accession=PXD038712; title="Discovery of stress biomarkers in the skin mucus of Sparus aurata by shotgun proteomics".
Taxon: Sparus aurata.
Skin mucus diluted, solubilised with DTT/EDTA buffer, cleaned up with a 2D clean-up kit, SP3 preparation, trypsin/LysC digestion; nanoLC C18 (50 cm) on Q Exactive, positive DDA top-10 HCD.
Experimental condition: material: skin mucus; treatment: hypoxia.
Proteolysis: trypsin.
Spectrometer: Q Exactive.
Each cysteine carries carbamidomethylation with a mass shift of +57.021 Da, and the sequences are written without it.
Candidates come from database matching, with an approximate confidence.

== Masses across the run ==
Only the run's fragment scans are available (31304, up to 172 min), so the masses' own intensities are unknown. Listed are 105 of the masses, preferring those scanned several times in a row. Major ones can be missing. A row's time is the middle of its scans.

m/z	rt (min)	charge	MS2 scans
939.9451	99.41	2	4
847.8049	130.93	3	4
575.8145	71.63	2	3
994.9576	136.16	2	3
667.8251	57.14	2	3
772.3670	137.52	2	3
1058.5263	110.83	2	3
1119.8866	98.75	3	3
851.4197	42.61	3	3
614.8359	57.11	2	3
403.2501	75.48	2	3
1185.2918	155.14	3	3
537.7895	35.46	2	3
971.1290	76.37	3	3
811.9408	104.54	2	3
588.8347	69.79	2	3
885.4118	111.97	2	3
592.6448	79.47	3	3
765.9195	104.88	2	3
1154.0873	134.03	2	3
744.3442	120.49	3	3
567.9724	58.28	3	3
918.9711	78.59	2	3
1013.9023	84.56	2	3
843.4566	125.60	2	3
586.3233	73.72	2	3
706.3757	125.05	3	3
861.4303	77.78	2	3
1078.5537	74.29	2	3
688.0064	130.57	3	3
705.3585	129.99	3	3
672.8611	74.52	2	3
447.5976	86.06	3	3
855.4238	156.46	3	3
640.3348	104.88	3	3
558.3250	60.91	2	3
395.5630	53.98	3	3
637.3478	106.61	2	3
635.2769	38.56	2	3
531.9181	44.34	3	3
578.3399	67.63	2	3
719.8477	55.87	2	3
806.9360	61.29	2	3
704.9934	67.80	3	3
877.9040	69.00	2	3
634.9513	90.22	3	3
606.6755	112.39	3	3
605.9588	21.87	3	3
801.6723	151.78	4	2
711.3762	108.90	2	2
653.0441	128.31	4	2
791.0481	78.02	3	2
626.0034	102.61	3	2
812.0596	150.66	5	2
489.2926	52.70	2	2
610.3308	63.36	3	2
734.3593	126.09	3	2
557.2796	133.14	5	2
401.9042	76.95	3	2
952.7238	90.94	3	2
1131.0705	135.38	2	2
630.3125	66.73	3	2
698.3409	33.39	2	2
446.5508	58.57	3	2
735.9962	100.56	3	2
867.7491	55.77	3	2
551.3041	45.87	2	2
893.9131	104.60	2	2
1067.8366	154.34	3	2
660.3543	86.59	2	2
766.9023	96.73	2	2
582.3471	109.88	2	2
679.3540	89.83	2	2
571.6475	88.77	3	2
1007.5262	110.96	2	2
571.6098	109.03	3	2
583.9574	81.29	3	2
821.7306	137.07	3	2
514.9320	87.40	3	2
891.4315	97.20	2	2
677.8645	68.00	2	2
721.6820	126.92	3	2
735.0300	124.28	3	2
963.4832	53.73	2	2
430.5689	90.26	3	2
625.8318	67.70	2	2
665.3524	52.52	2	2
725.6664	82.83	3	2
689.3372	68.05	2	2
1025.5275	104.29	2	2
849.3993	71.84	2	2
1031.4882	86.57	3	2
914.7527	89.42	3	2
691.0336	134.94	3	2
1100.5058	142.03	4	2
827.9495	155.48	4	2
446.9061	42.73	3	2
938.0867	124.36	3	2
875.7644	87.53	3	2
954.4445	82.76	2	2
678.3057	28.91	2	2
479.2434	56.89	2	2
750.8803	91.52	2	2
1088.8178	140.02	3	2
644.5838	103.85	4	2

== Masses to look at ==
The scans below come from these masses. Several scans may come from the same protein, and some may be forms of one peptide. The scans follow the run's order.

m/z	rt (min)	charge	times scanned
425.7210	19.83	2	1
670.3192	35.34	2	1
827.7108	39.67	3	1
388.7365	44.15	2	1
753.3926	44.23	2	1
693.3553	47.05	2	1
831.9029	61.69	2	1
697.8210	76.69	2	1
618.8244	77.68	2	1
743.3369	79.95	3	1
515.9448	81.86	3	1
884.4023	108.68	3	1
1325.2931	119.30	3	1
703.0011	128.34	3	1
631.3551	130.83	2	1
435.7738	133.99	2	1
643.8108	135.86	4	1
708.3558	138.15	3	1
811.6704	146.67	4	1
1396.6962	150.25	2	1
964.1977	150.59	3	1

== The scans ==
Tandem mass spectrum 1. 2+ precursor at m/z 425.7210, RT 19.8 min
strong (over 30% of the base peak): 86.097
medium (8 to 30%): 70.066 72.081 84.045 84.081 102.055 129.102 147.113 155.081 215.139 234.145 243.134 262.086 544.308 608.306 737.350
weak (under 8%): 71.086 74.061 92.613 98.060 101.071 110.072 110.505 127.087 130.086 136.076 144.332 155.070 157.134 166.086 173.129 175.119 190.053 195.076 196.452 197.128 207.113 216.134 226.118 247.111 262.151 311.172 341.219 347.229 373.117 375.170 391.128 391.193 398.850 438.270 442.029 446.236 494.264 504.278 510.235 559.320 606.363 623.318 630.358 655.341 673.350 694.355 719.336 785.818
Assignments: 147.11 y1+; 234.15 y2+; 347.23 y3+; 494.26 y4+; 608.31 y5+; 737.35 y6+; 243.13 b2+; 129.10 y1-H2O+; 130.09 y1-NH3+; 216.13 y2-H2O+; 544.31 y5-CH4SO+; 673.35 y6-CH4SO+; 719.34 y6-H2O+; 215.14 a2+; 262.09 NM[Oxidation] internal; 373.12 ENM[Oxidation]-H2O internal; 375.17 NM[Oxidation]I internal; 391.13 ENM[Oxidation] internal; 84.05 immonium E-H2O; 84.08 immonium K-NH3; 86.10 immonium L/I; 102.06 immonium E
ID: LENM[Oxidation]ISK - near certain
Probably co-isolated: GPAISM[Oxidation]TR [z=2] - 155.08 b2+; 175.12 y1+; 226.12 b3+; 510.24 y4+; 623.32 y5+; 694.36 y6+

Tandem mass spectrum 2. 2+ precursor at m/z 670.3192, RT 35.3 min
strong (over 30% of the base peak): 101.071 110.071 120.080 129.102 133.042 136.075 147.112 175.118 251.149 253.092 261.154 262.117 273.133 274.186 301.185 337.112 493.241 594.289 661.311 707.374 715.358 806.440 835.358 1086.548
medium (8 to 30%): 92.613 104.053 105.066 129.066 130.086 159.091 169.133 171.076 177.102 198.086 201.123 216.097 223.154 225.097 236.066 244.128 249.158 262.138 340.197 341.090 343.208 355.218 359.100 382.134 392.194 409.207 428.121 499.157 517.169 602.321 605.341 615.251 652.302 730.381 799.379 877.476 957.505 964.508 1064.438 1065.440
Assignments: 147.11 y1+; 261.15 y2+; 392.19 y3+; 493.24 y4+; 594.29 y5+; 707.37 y6+; 806.44 y7+; 877.48 y8+; 964.51 y9+; 216.10 b2+; 129.10 y1-H2O+; 130.09 y1-NH3+; 244.13 y2-NH3+; 198.09 b2-H2O+; 359.10 b3-NH3+; 517.17 b5-NH3+; 615.25 b6-H2O+; 101.07 a1+; 661.31 precursor-H2O++; 104.05 immonium M; 133.04 immonium C(cam)
ID: QSCSAVITTMNK - near certain

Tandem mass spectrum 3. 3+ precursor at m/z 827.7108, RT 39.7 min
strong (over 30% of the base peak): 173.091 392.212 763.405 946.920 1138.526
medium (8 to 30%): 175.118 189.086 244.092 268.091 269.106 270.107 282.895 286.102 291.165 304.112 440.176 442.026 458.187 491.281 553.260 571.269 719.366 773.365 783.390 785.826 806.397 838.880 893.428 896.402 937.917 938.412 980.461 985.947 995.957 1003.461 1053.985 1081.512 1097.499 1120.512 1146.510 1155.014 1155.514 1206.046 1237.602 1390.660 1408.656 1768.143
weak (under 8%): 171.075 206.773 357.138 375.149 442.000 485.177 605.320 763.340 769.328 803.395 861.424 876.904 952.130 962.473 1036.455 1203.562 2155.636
Assignments: 291.17 y3+; 392.21 y4+; 491.28 y5+; 605.32 y6+; 719.37 y7+; 806.40 y8+; 893.43 y9+; 980.46 y10+; 1081.51 y11+; 1138.53 y12+; 1237.60 y13+; 1408.66 y15+; 773.37 y16++; 838.88 y17++; 896.40 y18++; 946.92 y19++; 1003.46 y20++; 1053.99 y21++; 1097.50 y22++; 1155.01 y23++; 173.09 b2+; 375.15 b4+; 1120.51 y12-H2O+; 1390.66 y15-H2O+; 937.92 y19-H2O++; 938.41 y19-NH3++; 1146.51 y23-NH3++; 270.11 b3-H2O+; 357.14 b4-H2O+; 458.19 b5-H2O+; 571.27 b6-H2O+; 1036.46 b21-H2O++; 171.08 ST-H2O internal; 189.09 ST internal; 269.11 MH internal; 286.10 TDS-H2O internal; 304.11 TDS internal; 485.18 TDMH internal; 1155.51 y23++ 13C
ID: ATDSTITDMHGNVGTSSSNNVTGSK - near certain

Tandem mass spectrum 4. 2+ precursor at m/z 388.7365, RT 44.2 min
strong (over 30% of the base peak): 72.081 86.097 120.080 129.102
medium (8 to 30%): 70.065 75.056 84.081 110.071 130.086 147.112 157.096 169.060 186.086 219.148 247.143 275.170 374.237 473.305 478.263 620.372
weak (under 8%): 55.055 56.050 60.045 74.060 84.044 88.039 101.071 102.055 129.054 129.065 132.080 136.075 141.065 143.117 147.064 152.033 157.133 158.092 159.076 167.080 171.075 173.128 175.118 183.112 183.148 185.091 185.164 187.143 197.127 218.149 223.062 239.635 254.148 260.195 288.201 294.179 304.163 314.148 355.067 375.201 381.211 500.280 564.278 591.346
Assignments: 147.11 y1+; 218.15 y2+; 275.17 y3+; 374.24 y4+; 473.31 y5+; 620.37 y6+; 157.10 b2+; 304.16 b3+; 130.09 y1-NH3+; 129.10 a2+; 101.07 GA-CO internal; 129.07 GA internal; 219.15 VF-CO internal; 247.14 VF internal; 72.08 immonium V; 84.08 immonium K-NH3; 120.08 immonium F
ID: GVFVVGAK - near certain

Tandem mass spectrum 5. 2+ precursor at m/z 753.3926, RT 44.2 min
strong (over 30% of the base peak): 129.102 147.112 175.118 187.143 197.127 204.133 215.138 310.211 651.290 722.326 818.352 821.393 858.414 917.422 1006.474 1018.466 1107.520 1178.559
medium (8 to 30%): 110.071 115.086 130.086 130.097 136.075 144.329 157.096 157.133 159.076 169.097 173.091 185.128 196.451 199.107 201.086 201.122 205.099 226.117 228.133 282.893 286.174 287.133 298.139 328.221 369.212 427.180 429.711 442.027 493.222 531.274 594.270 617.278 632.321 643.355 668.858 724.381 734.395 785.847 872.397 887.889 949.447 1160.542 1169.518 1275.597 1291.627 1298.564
Assignments: 147.11 y1+; 204.13 y2+; 493.22 y5+; 594.27 y6+; 651.29 y7+; 722.33 y8+; 821.39 y9+; 949.45 y10+; 1006.47 y11+; 1107.52 y12+; 1178.56 y13+; 215.14 b2+; 328.22 b3+; 129.10 y1-H2O+; 130.09 y1-NH3+; 1160.54 y13-H2O+; 197.13 b2-H2O+; 310.21 b3-H2O+; 187.14 a2+; 157.13 IA-CO internal; 159.08 TG internal; 173.09 AT internal; 185.13 IA internal; 228.13 QV internal; 286.17 TIA internal; 287.13 TGQ internal
ID: ITIATGQVAGTSSDGK - near certain
Probably co-isolated: TMGSLTVSNPQGCR [z=2] - 175.12 y1+; 617.28 y5+; 818.35 y7+; 917.42 y8+; 1018.47 y9+; 1275.60 y12+

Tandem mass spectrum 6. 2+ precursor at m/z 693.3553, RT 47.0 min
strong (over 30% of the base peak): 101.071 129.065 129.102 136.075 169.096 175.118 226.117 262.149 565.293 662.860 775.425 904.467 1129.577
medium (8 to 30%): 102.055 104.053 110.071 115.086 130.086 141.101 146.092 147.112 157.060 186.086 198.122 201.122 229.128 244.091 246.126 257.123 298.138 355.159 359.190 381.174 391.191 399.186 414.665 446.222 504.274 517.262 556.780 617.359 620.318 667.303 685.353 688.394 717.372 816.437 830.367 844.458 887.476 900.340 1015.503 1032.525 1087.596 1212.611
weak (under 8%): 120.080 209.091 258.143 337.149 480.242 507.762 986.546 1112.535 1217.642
Assignments: 175.12 y1+; 262.15 y2+; 391.19 y3+; 504.27 y4+; 617.36 y5+; 688.39 y6+; 775.43 y7+; 904.47 y8+; 1032.53 y9+; 1129.58 y10+; 565.29 y10++; 129.07 b2+; 257.12 b3+; 1015.50 y9-NH3+; 507.76 y9-H2O++; 556.78 y10-NH3++; 620.32 y11-H2O++; 337.15 b4-NH3+; 101.07 a2+; 229.13 a3+; 186.09 GQ internal; 198.12 QP-CO internal; 226.12 QP internal; 355.16 PQE internal; 102.06 immonium E
ID: AGQPQESALLESR - near certain

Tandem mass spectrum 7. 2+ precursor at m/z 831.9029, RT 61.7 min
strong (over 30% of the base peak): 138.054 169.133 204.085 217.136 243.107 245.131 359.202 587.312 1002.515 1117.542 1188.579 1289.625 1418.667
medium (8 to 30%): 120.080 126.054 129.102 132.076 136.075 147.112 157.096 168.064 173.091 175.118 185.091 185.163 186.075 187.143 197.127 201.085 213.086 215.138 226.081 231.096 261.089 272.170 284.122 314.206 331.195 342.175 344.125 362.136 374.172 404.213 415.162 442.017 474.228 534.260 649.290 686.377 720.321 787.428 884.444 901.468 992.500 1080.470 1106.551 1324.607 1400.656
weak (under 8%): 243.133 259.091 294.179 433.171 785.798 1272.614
Assignments: 175.12 y1+; 272.17 y2+; 359.20 y3+; 474.23 y4+; 587.31 y5+; 686.38 y6+; 787.43 y7+; 901.47 y8+; 1002.52 y9+; 1117.54 y10+; 1188.58 y11+; 1289.63 y12+; 1418.67 y13+; 245.13 b2+; 374.17 b3+; 342.18 y3-NH3+; 884.44 y8-NH3+; 1400.66 y13-H2O+; 217.14 a2+; 157.10 SP-CO internal; 173.09 TA internal; 185.09 SP internal; 213.09 ET-H2O internal; 231.10 ET internal; 261.09 ME internal; 314.21 TVI internal; 344.13 MET-H2O internal; 362.14 MET internal; 433.17 META internal
ID: IMETADTNTVIDSPR - near certain

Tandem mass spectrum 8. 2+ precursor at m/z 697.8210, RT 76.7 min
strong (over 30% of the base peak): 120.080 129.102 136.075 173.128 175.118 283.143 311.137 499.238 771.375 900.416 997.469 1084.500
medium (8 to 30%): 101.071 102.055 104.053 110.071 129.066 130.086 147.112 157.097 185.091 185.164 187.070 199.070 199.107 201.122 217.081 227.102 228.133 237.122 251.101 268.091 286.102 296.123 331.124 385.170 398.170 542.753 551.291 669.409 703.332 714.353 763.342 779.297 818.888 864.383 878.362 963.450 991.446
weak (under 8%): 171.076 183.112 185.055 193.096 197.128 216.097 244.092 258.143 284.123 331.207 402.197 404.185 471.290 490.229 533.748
Assignments: 175.12 y1+; 331.21 y3+; 551.29 y5+; 714.35 y6+; 771.38 y7+; 900.42 y8+; 997.47 y9+; 499.24 y9++; 1084.50 y10+; 542.75 y10++; 311.14 b2+; 398.17 b3+; 490.23 y9-H2O++; 533.75 y10-H2O++; 283.14 a2+; 129.10 GV-CO internal; 157.10 GV internal; 185.09 SP internal; 187.07 EG internal; 199.11 PE-CO internal; 227.10 PE internal; 251.10 YS internal; 284.12 PEG internal; 102.06 immonium E; 120.08 immonium F; 136.08 immonium Y
ID: FYSPEGYGYGVR - near certain

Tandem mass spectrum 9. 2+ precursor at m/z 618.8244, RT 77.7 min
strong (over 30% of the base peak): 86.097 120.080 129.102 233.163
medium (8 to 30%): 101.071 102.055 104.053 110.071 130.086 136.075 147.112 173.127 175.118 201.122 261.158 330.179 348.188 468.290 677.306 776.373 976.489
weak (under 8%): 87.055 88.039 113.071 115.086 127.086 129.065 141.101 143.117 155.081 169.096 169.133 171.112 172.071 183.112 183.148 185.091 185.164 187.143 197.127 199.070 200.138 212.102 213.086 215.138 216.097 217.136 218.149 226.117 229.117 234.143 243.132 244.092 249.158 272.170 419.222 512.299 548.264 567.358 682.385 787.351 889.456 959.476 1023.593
Assignments: 147.11 y1+; 234.14 y2+; 419.22 y4+; 548.26 y5+; 677.31 y6+; 776.37 y7+; 976.49 y9+; 261.16 b2+; 348.19 b3+; 889.46 b8+; 129.10 y1-H2O+; 130.09 y1-NH3+; 330.18 b3-H2O+; 233.16 a2+; 173.13 LS-CO internal; 183.11 LS-H2O internal; 201.12 LS internal; 229.12 VE internal; 86.10 immonium L/I; 87.06 immonium N; 102.06 immonium E; 120.08 immonium F
ID: FLSIVEEANSK - near certain

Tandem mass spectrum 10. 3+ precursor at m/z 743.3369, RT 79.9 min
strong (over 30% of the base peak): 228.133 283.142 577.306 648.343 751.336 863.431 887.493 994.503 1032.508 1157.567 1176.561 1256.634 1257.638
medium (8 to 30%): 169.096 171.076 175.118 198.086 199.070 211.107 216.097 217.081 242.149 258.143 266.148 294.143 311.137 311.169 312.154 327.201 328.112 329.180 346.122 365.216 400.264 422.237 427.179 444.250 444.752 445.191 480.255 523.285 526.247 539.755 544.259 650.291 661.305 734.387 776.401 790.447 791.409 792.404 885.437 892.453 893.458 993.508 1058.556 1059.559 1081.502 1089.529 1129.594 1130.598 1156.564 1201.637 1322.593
Assignments: 175.12 y1+; 480.26 y4+; 577.31 y5+; 648.34 y6+; 776.40 y7+; 863.43 y8+; 1081.50 y10+; 217.08 b2+; 346.12 b3+; 445.19 b4+; 544.26 b5+; 199.07 b2-H2O+; 328.11 b3-H2O+; 427.18 b4-H2O+; 526.25 b5-H2O+
ID: ESEVVLCGGSESMSQAPYAAR - near certain

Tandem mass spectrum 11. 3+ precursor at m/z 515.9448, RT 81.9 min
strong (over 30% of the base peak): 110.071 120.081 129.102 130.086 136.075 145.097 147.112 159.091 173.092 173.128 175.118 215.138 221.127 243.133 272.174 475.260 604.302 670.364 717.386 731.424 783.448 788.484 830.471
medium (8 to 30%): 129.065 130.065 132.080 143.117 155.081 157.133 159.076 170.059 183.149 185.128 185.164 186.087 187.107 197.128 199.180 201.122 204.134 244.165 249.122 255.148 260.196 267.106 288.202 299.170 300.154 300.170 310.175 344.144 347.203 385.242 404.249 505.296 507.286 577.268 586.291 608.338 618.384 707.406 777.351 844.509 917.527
Assignments: 175.12 y1+; 347.20 y3+; 475.26 y4+; 604.30 y5+; 717.39 y6+; 830.47 y7+; 173.09 b2+; 586.29 y5-H2O+; 155.08 b2-H2O+; 145.10 a2+; 244.17 a3+
ID: TAVSASAQLLEQTAR - near certain

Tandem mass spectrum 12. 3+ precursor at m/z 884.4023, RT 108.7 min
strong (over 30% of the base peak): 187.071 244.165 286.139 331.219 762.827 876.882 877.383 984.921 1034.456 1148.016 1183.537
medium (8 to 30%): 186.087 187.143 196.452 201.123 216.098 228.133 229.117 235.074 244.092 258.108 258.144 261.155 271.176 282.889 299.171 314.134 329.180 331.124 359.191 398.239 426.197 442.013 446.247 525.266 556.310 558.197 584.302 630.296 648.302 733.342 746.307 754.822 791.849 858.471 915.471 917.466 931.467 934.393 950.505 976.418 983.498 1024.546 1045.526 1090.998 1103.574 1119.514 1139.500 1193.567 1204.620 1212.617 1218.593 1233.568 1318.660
Assignments: 331.22 y2+; 446.25 y3+; 648.30 y5+; 762.83 y13++; 876.88 y15++; 934.39 y16++; 984.92 y17++; 1034.46 y18++; 1091.00 y19++; 1119.51 y20++; 1148.02 y21++; 1183.54 y22++; 187.07 b2+; 286.14 b3+; 584.30 b7+; 630.30 y5-H2O+; 746.31 y6-NH3+; 976.42 y17-NH3++; 1139.50 y21-NH3++; 258.14 a3+; 556.31 a7+; 186.09 AGG internal; 201.12 VT internal; 228.13 VAG internal; 229.12 EV internal; 299.17 AGGL internal; 877.38 y15++ 13C
ID: GEVAGGLVTDLDNCSVMAVDSDDRR - near certain

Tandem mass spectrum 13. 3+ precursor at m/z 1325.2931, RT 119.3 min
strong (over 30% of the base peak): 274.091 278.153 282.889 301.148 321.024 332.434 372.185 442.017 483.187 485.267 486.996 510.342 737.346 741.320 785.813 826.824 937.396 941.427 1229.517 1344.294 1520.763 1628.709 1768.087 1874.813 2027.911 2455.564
Assignments: 278.15 y2+; 741.32 y6+; 941.43 y8+; 937.40 y17++; 301.15 b3+; 372.19 b4+; 485.27 b5+; 1520.76 b15+
ID: TAQALAQLAAQHSQTGPPNTNPSSWDTSATSLGQYDMK - toss-up

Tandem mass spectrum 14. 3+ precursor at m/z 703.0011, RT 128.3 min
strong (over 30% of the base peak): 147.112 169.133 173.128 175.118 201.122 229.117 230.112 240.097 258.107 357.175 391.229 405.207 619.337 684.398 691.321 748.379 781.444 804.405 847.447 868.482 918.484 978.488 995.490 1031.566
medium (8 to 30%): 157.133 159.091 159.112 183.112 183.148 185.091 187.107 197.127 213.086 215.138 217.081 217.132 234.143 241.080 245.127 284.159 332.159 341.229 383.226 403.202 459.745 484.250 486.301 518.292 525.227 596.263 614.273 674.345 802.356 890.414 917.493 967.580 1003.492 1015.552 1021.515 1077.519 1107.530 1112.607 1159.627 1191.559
Assignments: 175.12 y1+; 405.21 y3+; 518.29 y4+; 619.34 y5+; 748.38 y6+; 847.45 y7+; 978.49 y8+; 1107.53 y9+; 258.11 b2+; 357.18 b3+; 614.27 b6+; 240.10 b2-H2O+; 241.08 b2-NH3+; 525.23 b5-H2O+; 596.26 b6-H2O+; 230.11 a2+
ID: EQVDAALGSEEMVETLTER - near certain

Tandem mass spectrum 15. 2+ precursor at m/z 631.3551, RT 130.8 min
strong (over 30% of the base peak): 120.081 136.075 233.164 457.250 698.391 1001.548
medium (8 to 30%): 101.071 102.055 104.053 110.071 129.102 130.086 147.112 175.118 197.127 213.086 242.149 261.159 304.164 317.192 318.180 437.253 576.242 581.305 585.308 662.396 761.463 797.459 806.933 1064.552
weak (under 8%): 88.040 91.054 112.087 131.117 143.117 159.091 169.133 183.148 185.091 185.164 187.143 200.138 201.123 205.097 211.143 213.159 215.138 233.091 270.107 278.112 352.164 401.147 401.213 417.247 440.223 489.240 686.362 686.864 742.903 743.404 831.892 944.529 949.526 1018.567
Assignments: 175.12 y1+; 457.25 y5+; 585.31 y6+; 698.39 y7+; 797.46 y8+; 944.53 y9+; 1001.55 y10+; 261.16 b2+; 318.18 b3+; 440.22 y5-NH3+; 233.16 a2+; 185.16 VL-CO internal; 205.10 FG internal; 213.16 VL internal; 242.15 LQ internal; 304.16 GFV internal; 352.16 FGF internal; 417.25 GFVL internal; 101.07 immonium Q; 112.09 immonium R-NH3; 120.08 immonium F
ID: LFGFVLQPAGGR - near certain
Probably co-isolated: VPDGMVGFIIGR [z=2] - 197.13 b2+; 662.40 y6+; 761.46 y7+; 949.53 y9+; 1064.55 y10+

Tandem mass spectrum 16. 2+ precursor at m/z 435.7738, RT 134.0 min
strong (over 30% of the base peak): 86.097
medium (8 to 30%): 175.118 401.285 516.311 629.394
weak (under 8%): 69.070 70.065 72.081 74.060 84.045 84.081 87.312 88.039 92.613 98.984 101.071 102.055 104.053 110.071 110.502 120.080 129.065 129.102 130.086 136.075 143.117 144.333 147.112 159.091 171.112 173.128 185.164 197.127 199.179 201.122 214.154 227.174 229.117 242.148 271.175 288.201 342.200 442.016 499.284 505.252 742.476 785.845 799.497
Assignments: 175.12 y1+; 288.20 y2+; 401.29 y3+; 516.31 y4+; 629.39 y5+; 742.48 y6+; 799.50 y7+; 129.07 b2+; 242.15 b3+; 271.18 y2-NH3+; 499.28 y4-NH3+; 101.07 a2+; 214.15 a3+; 143.12 GI-CO internal; 171.11 GI internal; 199.18 IL-CO internal; 201.12 LD-CO internal; 227.17 IL internal; 229.12 LD internal; 342.20 ILD internal; 86.10 immonium L/I; 88.04 immonium D
ID: AGILDLLR - near certain

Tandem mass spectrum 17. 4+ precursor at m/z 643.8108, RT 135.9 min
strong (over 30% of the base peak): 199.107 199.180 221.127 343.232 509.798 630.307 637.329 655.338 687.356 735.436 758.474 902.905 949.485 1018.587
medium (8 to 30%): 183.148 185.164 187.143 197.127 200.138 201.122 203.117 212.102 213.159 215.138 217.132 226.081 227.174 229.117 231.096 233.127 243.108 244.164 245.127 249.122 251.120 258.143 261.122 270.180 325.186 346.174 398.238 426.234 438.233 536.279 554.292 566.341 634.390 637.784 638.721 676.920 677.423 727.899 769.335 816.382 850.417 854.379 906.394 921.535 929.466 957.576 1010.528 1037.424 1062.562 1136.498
Assignments: 438.23 y3+; 769.34 y6+; 906.39 y7+; 1037.42 y8+; 1136.50 y9+; 854.38 y13++; 902.91 y14++; 199.11 b2+; 426.23 b4+; 554.29 b5+; 655.34 b6+; 258.14 y2-NH3+; 536.28 b5-H2O+; 637.33 b6-H2O+; 398.24 a4+
ID: TPNLQTIPFTWHVMHSEDYQK - near certain

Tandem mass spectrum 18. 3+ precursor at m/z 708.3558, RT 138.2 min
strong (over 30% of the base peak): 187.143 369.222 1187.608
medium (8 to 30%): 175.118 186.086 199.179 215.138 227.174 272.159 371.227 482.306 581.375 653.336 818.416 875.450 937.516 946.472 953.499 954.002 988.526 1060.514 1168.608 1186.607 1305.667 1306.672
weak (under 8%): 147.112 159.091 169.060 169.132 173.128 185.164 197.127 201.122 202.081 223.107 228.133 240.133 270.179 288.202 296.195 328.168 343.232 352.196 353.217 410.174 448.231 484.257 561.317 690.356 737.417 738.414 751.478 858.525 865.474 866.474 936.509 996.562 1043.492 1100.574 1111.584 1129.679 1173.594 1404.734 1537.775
Assignments: 175.12 y1+; 288.20 y2+; 448.23 y3+; 561.32 y4+; 690.36 y5+; 818.42 y6+; 946.47 y8+; 1060.51 y9+; 1173.59 y10+; 1043.49 y9-NH3+
ID: LCGSGFQSIINGAQEICLR - very likely
Probably co-isolated: TIGVLTMVHGDNMGLVLPPR [z=3] - 215.14 b2+; 272.16 b3+; 369.22 y3+; 371.23 b4+; 482.31 y4+; 581.38 y5+; 751.48 y7+; 996.56 y9+; 1111.58 y10+; 1168.61 y11+; 1305.67 y12+; 1404.73 y13+

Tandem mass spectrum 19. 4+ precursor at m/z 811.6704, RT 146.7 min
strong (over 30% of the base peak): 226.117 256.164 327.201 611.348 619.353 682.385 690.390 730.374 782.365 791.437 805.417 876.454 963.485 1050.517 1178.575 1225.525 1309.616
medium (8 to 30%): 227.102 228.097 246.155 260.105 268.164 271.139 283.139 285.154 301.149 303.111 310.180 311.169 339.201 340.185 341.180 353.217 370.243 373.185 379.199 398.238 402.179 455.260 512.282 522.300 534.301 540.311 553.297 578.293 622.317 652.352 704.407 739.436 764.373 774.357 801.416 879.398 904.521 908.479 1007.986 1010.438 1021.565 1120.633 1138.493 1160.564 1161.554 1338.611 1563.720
Assignments: 246.16 y2+; 522.30 y4+; 619.35 y5+; 310.18 y5++; 690.39 y6+; 805.42 y7+; 876.45 y8+; 963.49 y9+; 1050.52 y10+; 1178.58 y11+; 1309.62 y12+; 256.16 b3+; 327.20 b4+; 398.24 b5+; 455.26 b6+; 512.28 b7+; 611.35 b8+; 682.39 b9+; 908.48 b11+; 1021.57 b12+; 1120.63 b13+; 1160.56 y11-H2O+; 1161.55 y11-NH3+; 370.24 a5+; 227.10 PE internal; 260.11 MQ internal; 268.16 VAP internal; 271.14 GNV internal; 283.14 VNS-H2O internal; 285.15 AGGV internal; 301.15 VNS internal; 303.11 MGN internal; 340.19 PEL internal; 402.18 MGNV internal; 553.30 PELVN internal
ID: AALAAGGVAPELVNSVIMGNVMQSSADAPYIAR - near certain

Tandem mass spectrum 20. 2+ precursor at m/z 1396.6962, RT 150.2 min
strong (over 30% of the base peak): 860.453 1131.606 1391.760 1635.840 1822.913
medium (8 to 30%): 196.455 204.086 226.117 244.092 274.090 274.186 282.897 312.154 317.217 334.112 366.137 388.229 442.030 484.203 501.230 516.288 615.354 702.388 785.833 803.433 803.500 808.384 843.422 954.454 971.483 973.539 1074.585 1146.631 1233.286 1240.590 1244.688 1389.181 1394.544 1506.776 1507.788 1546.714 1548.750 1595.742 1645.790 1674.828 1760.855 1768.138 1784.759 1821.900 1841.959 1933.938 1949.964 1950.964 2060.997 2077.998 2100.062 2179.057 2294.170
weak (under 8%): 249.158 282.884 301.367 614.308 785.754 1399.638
Assignments: 274.19 y2+; 388.23 y3+; 516.29 y4+; 615.35 y5+; 702.39 y6+; 803.43 y7+; 860.45 y8+; 973.54 y9+; 1074.59 y10+; 1131.61 y11+; 1244.69 y12+; 1391.76 y13+; 1506.78 y14+; 1635.84 y15+; 1821.90 y16+; 1949.96 y17+; 2078.00 y18+; 2179.06 y19+; 501.23 b5+; 614.31 b6+; 843.42 b8+; 971.48 b9+; 2061.00 y18-NH3+; 484.20 b5-NH3+; 954.45 b9-NH3+; 244.09 EN internal; 1507.79 y14+ 13C; 1822.91 y16+ 13C; 1950.96 y17+ 13C
ID: LGSENLTQQWEDFLGTIGTSVQNVR - near certain

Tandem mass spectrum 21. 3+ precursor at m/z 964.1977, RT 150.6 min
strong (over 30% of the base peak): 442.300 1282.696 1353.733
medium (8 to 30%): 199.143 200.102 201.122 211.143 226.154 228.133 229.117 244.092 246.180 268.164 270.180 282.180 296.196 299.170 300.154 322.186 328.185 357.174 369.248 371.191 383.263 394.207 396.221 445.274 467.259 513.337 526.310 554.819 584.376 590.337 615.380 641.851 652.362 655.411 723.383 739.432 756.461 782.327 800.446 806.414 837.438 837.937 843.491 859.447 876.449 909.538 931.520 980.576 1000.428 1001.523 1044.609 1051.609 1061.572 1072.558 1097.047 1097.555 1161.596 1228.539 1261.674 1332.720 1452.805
Assignments: 445.27 y4+; 615.38 y6+; 1001.52 y9+; 1072.56 y10+; 1282.70 y12+; 641.85 y12++; 1353.73 y13+; 1452.81 y14+; 1261.67 y25++; 199.14 b2+; 270.18 b3+; 369.25 b4+; 739.43 b7+; 909.54 b9+; 980.58 b10+; 1051.61 b11+; 200.10 AAG internal; 268.16 VAP internal; 282.18 APL internal; 299.17 LNA internal; 300.15 EVA internal; 357.17 QEV internal; 371.19 LQE internal; 383.26 VAVL internal
ID: VVAVLQEVAAAGAQMVAPLAEQEGLNALK - near certain

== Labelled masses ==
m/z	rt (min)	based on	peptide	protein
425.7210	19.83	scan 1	LENM[Oxidation]ISK	PRKCD
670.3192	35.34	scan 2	QSCSAVITTMNK	DCTN1
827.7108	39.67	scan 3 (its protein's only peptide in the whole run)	ATDSTITDMHGNVGTSSSNNVTGSK	SUPV3L1 (rests on one peptide)
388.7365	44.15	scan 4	GVFVVGAK	ACAA2
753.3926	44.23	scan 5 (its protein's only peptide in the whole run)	ITIATGQVAGTSSDGK	EML1 (rests on one peptide)
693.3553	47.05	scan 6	AGQPQESALLESR	Metalloendopeptidase (A0A671XG59)
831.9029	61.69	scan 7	IMETADTNTVIDSPR	Metalloendopeptidase (A0A671XG59)
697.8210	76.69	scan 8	FYSPEGYGYGVR	Metalloendopeptidase (A0A671XG59)
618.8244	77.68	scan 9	FLSIVEEANSK	DUSP23
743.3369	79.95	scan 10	ESEVVLCGGSESMSQAPYAAR	ACAA2
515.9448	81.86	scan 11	TAVSASAQLLEQTAR	DCTN1
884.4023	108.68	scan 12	GEVAGGLVTDLDNCSVMAVDSDDRR	APPL1
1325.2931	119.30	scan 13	TAQALAQLAAQHSQTGPPNTNPSSWDTSATSLGQYDMK (uncertain)	UBAP2L, if the peptide is right
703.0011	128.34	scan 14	EQVDAALGSEEMVETLTER	DCTN1
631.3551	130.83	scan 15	LFGFVLQPAGGR	APPL1
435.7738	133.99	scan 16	AGILDLLR	hnmt
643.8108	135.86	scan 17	TPNLQTIPFTWHVMHSEDYQK	hnmt
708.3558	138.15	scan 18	LCGSGFQSIINGAQEICLR	ACAA2
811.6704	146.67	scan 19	AALAAGGVAPELVNSVIMGNVMQSSADAPYIAR	ACAA2
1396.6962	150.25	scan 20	LGSENLTQQWEDFLGTIGTSVQNVR	APPL1
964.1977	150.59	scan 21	VVAVLQEVAAAGAQMVAPLAEQEGLNALK	DCTN1

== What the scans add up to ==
- Scans 2, 11, 14 and 21: 4 peptides of Dynactin subunit 1 (DCTN1, A0A671VPS1). These scans cover residues 417-435, 826-854, 880-891 and 1160-1174 of its 1261 residues.
- Scans 4, 10, 18 and 19: 4 peptides of 3-ketoacyl-CoA thiolase, mitochondrial (ACAA2, A0A0B4KJJ6). These scans cover residues 6-13, 39-71 and 91-130 of its 396 residues.
- Scans 6, 7 and 8: 3 peptides of Metalloendopeptidase (A0A671XG59). These scans cover residues 313-325 and 436-462 of its 604 residues.
- Scans 12, 15 and 20: 3 peptides of DCC-interacting protein 13-alpha (APPL1, A0A671X9V0). These scans cover residues 213-237, 316-340 and 582-593 of its 708 residues.
- Scans 16 and 17: 2 peptides of Histamine N-methyltransferase (hnmt, A0A671XNE4). These scans cover residues 353-373 and 508-515 of its 539 residues.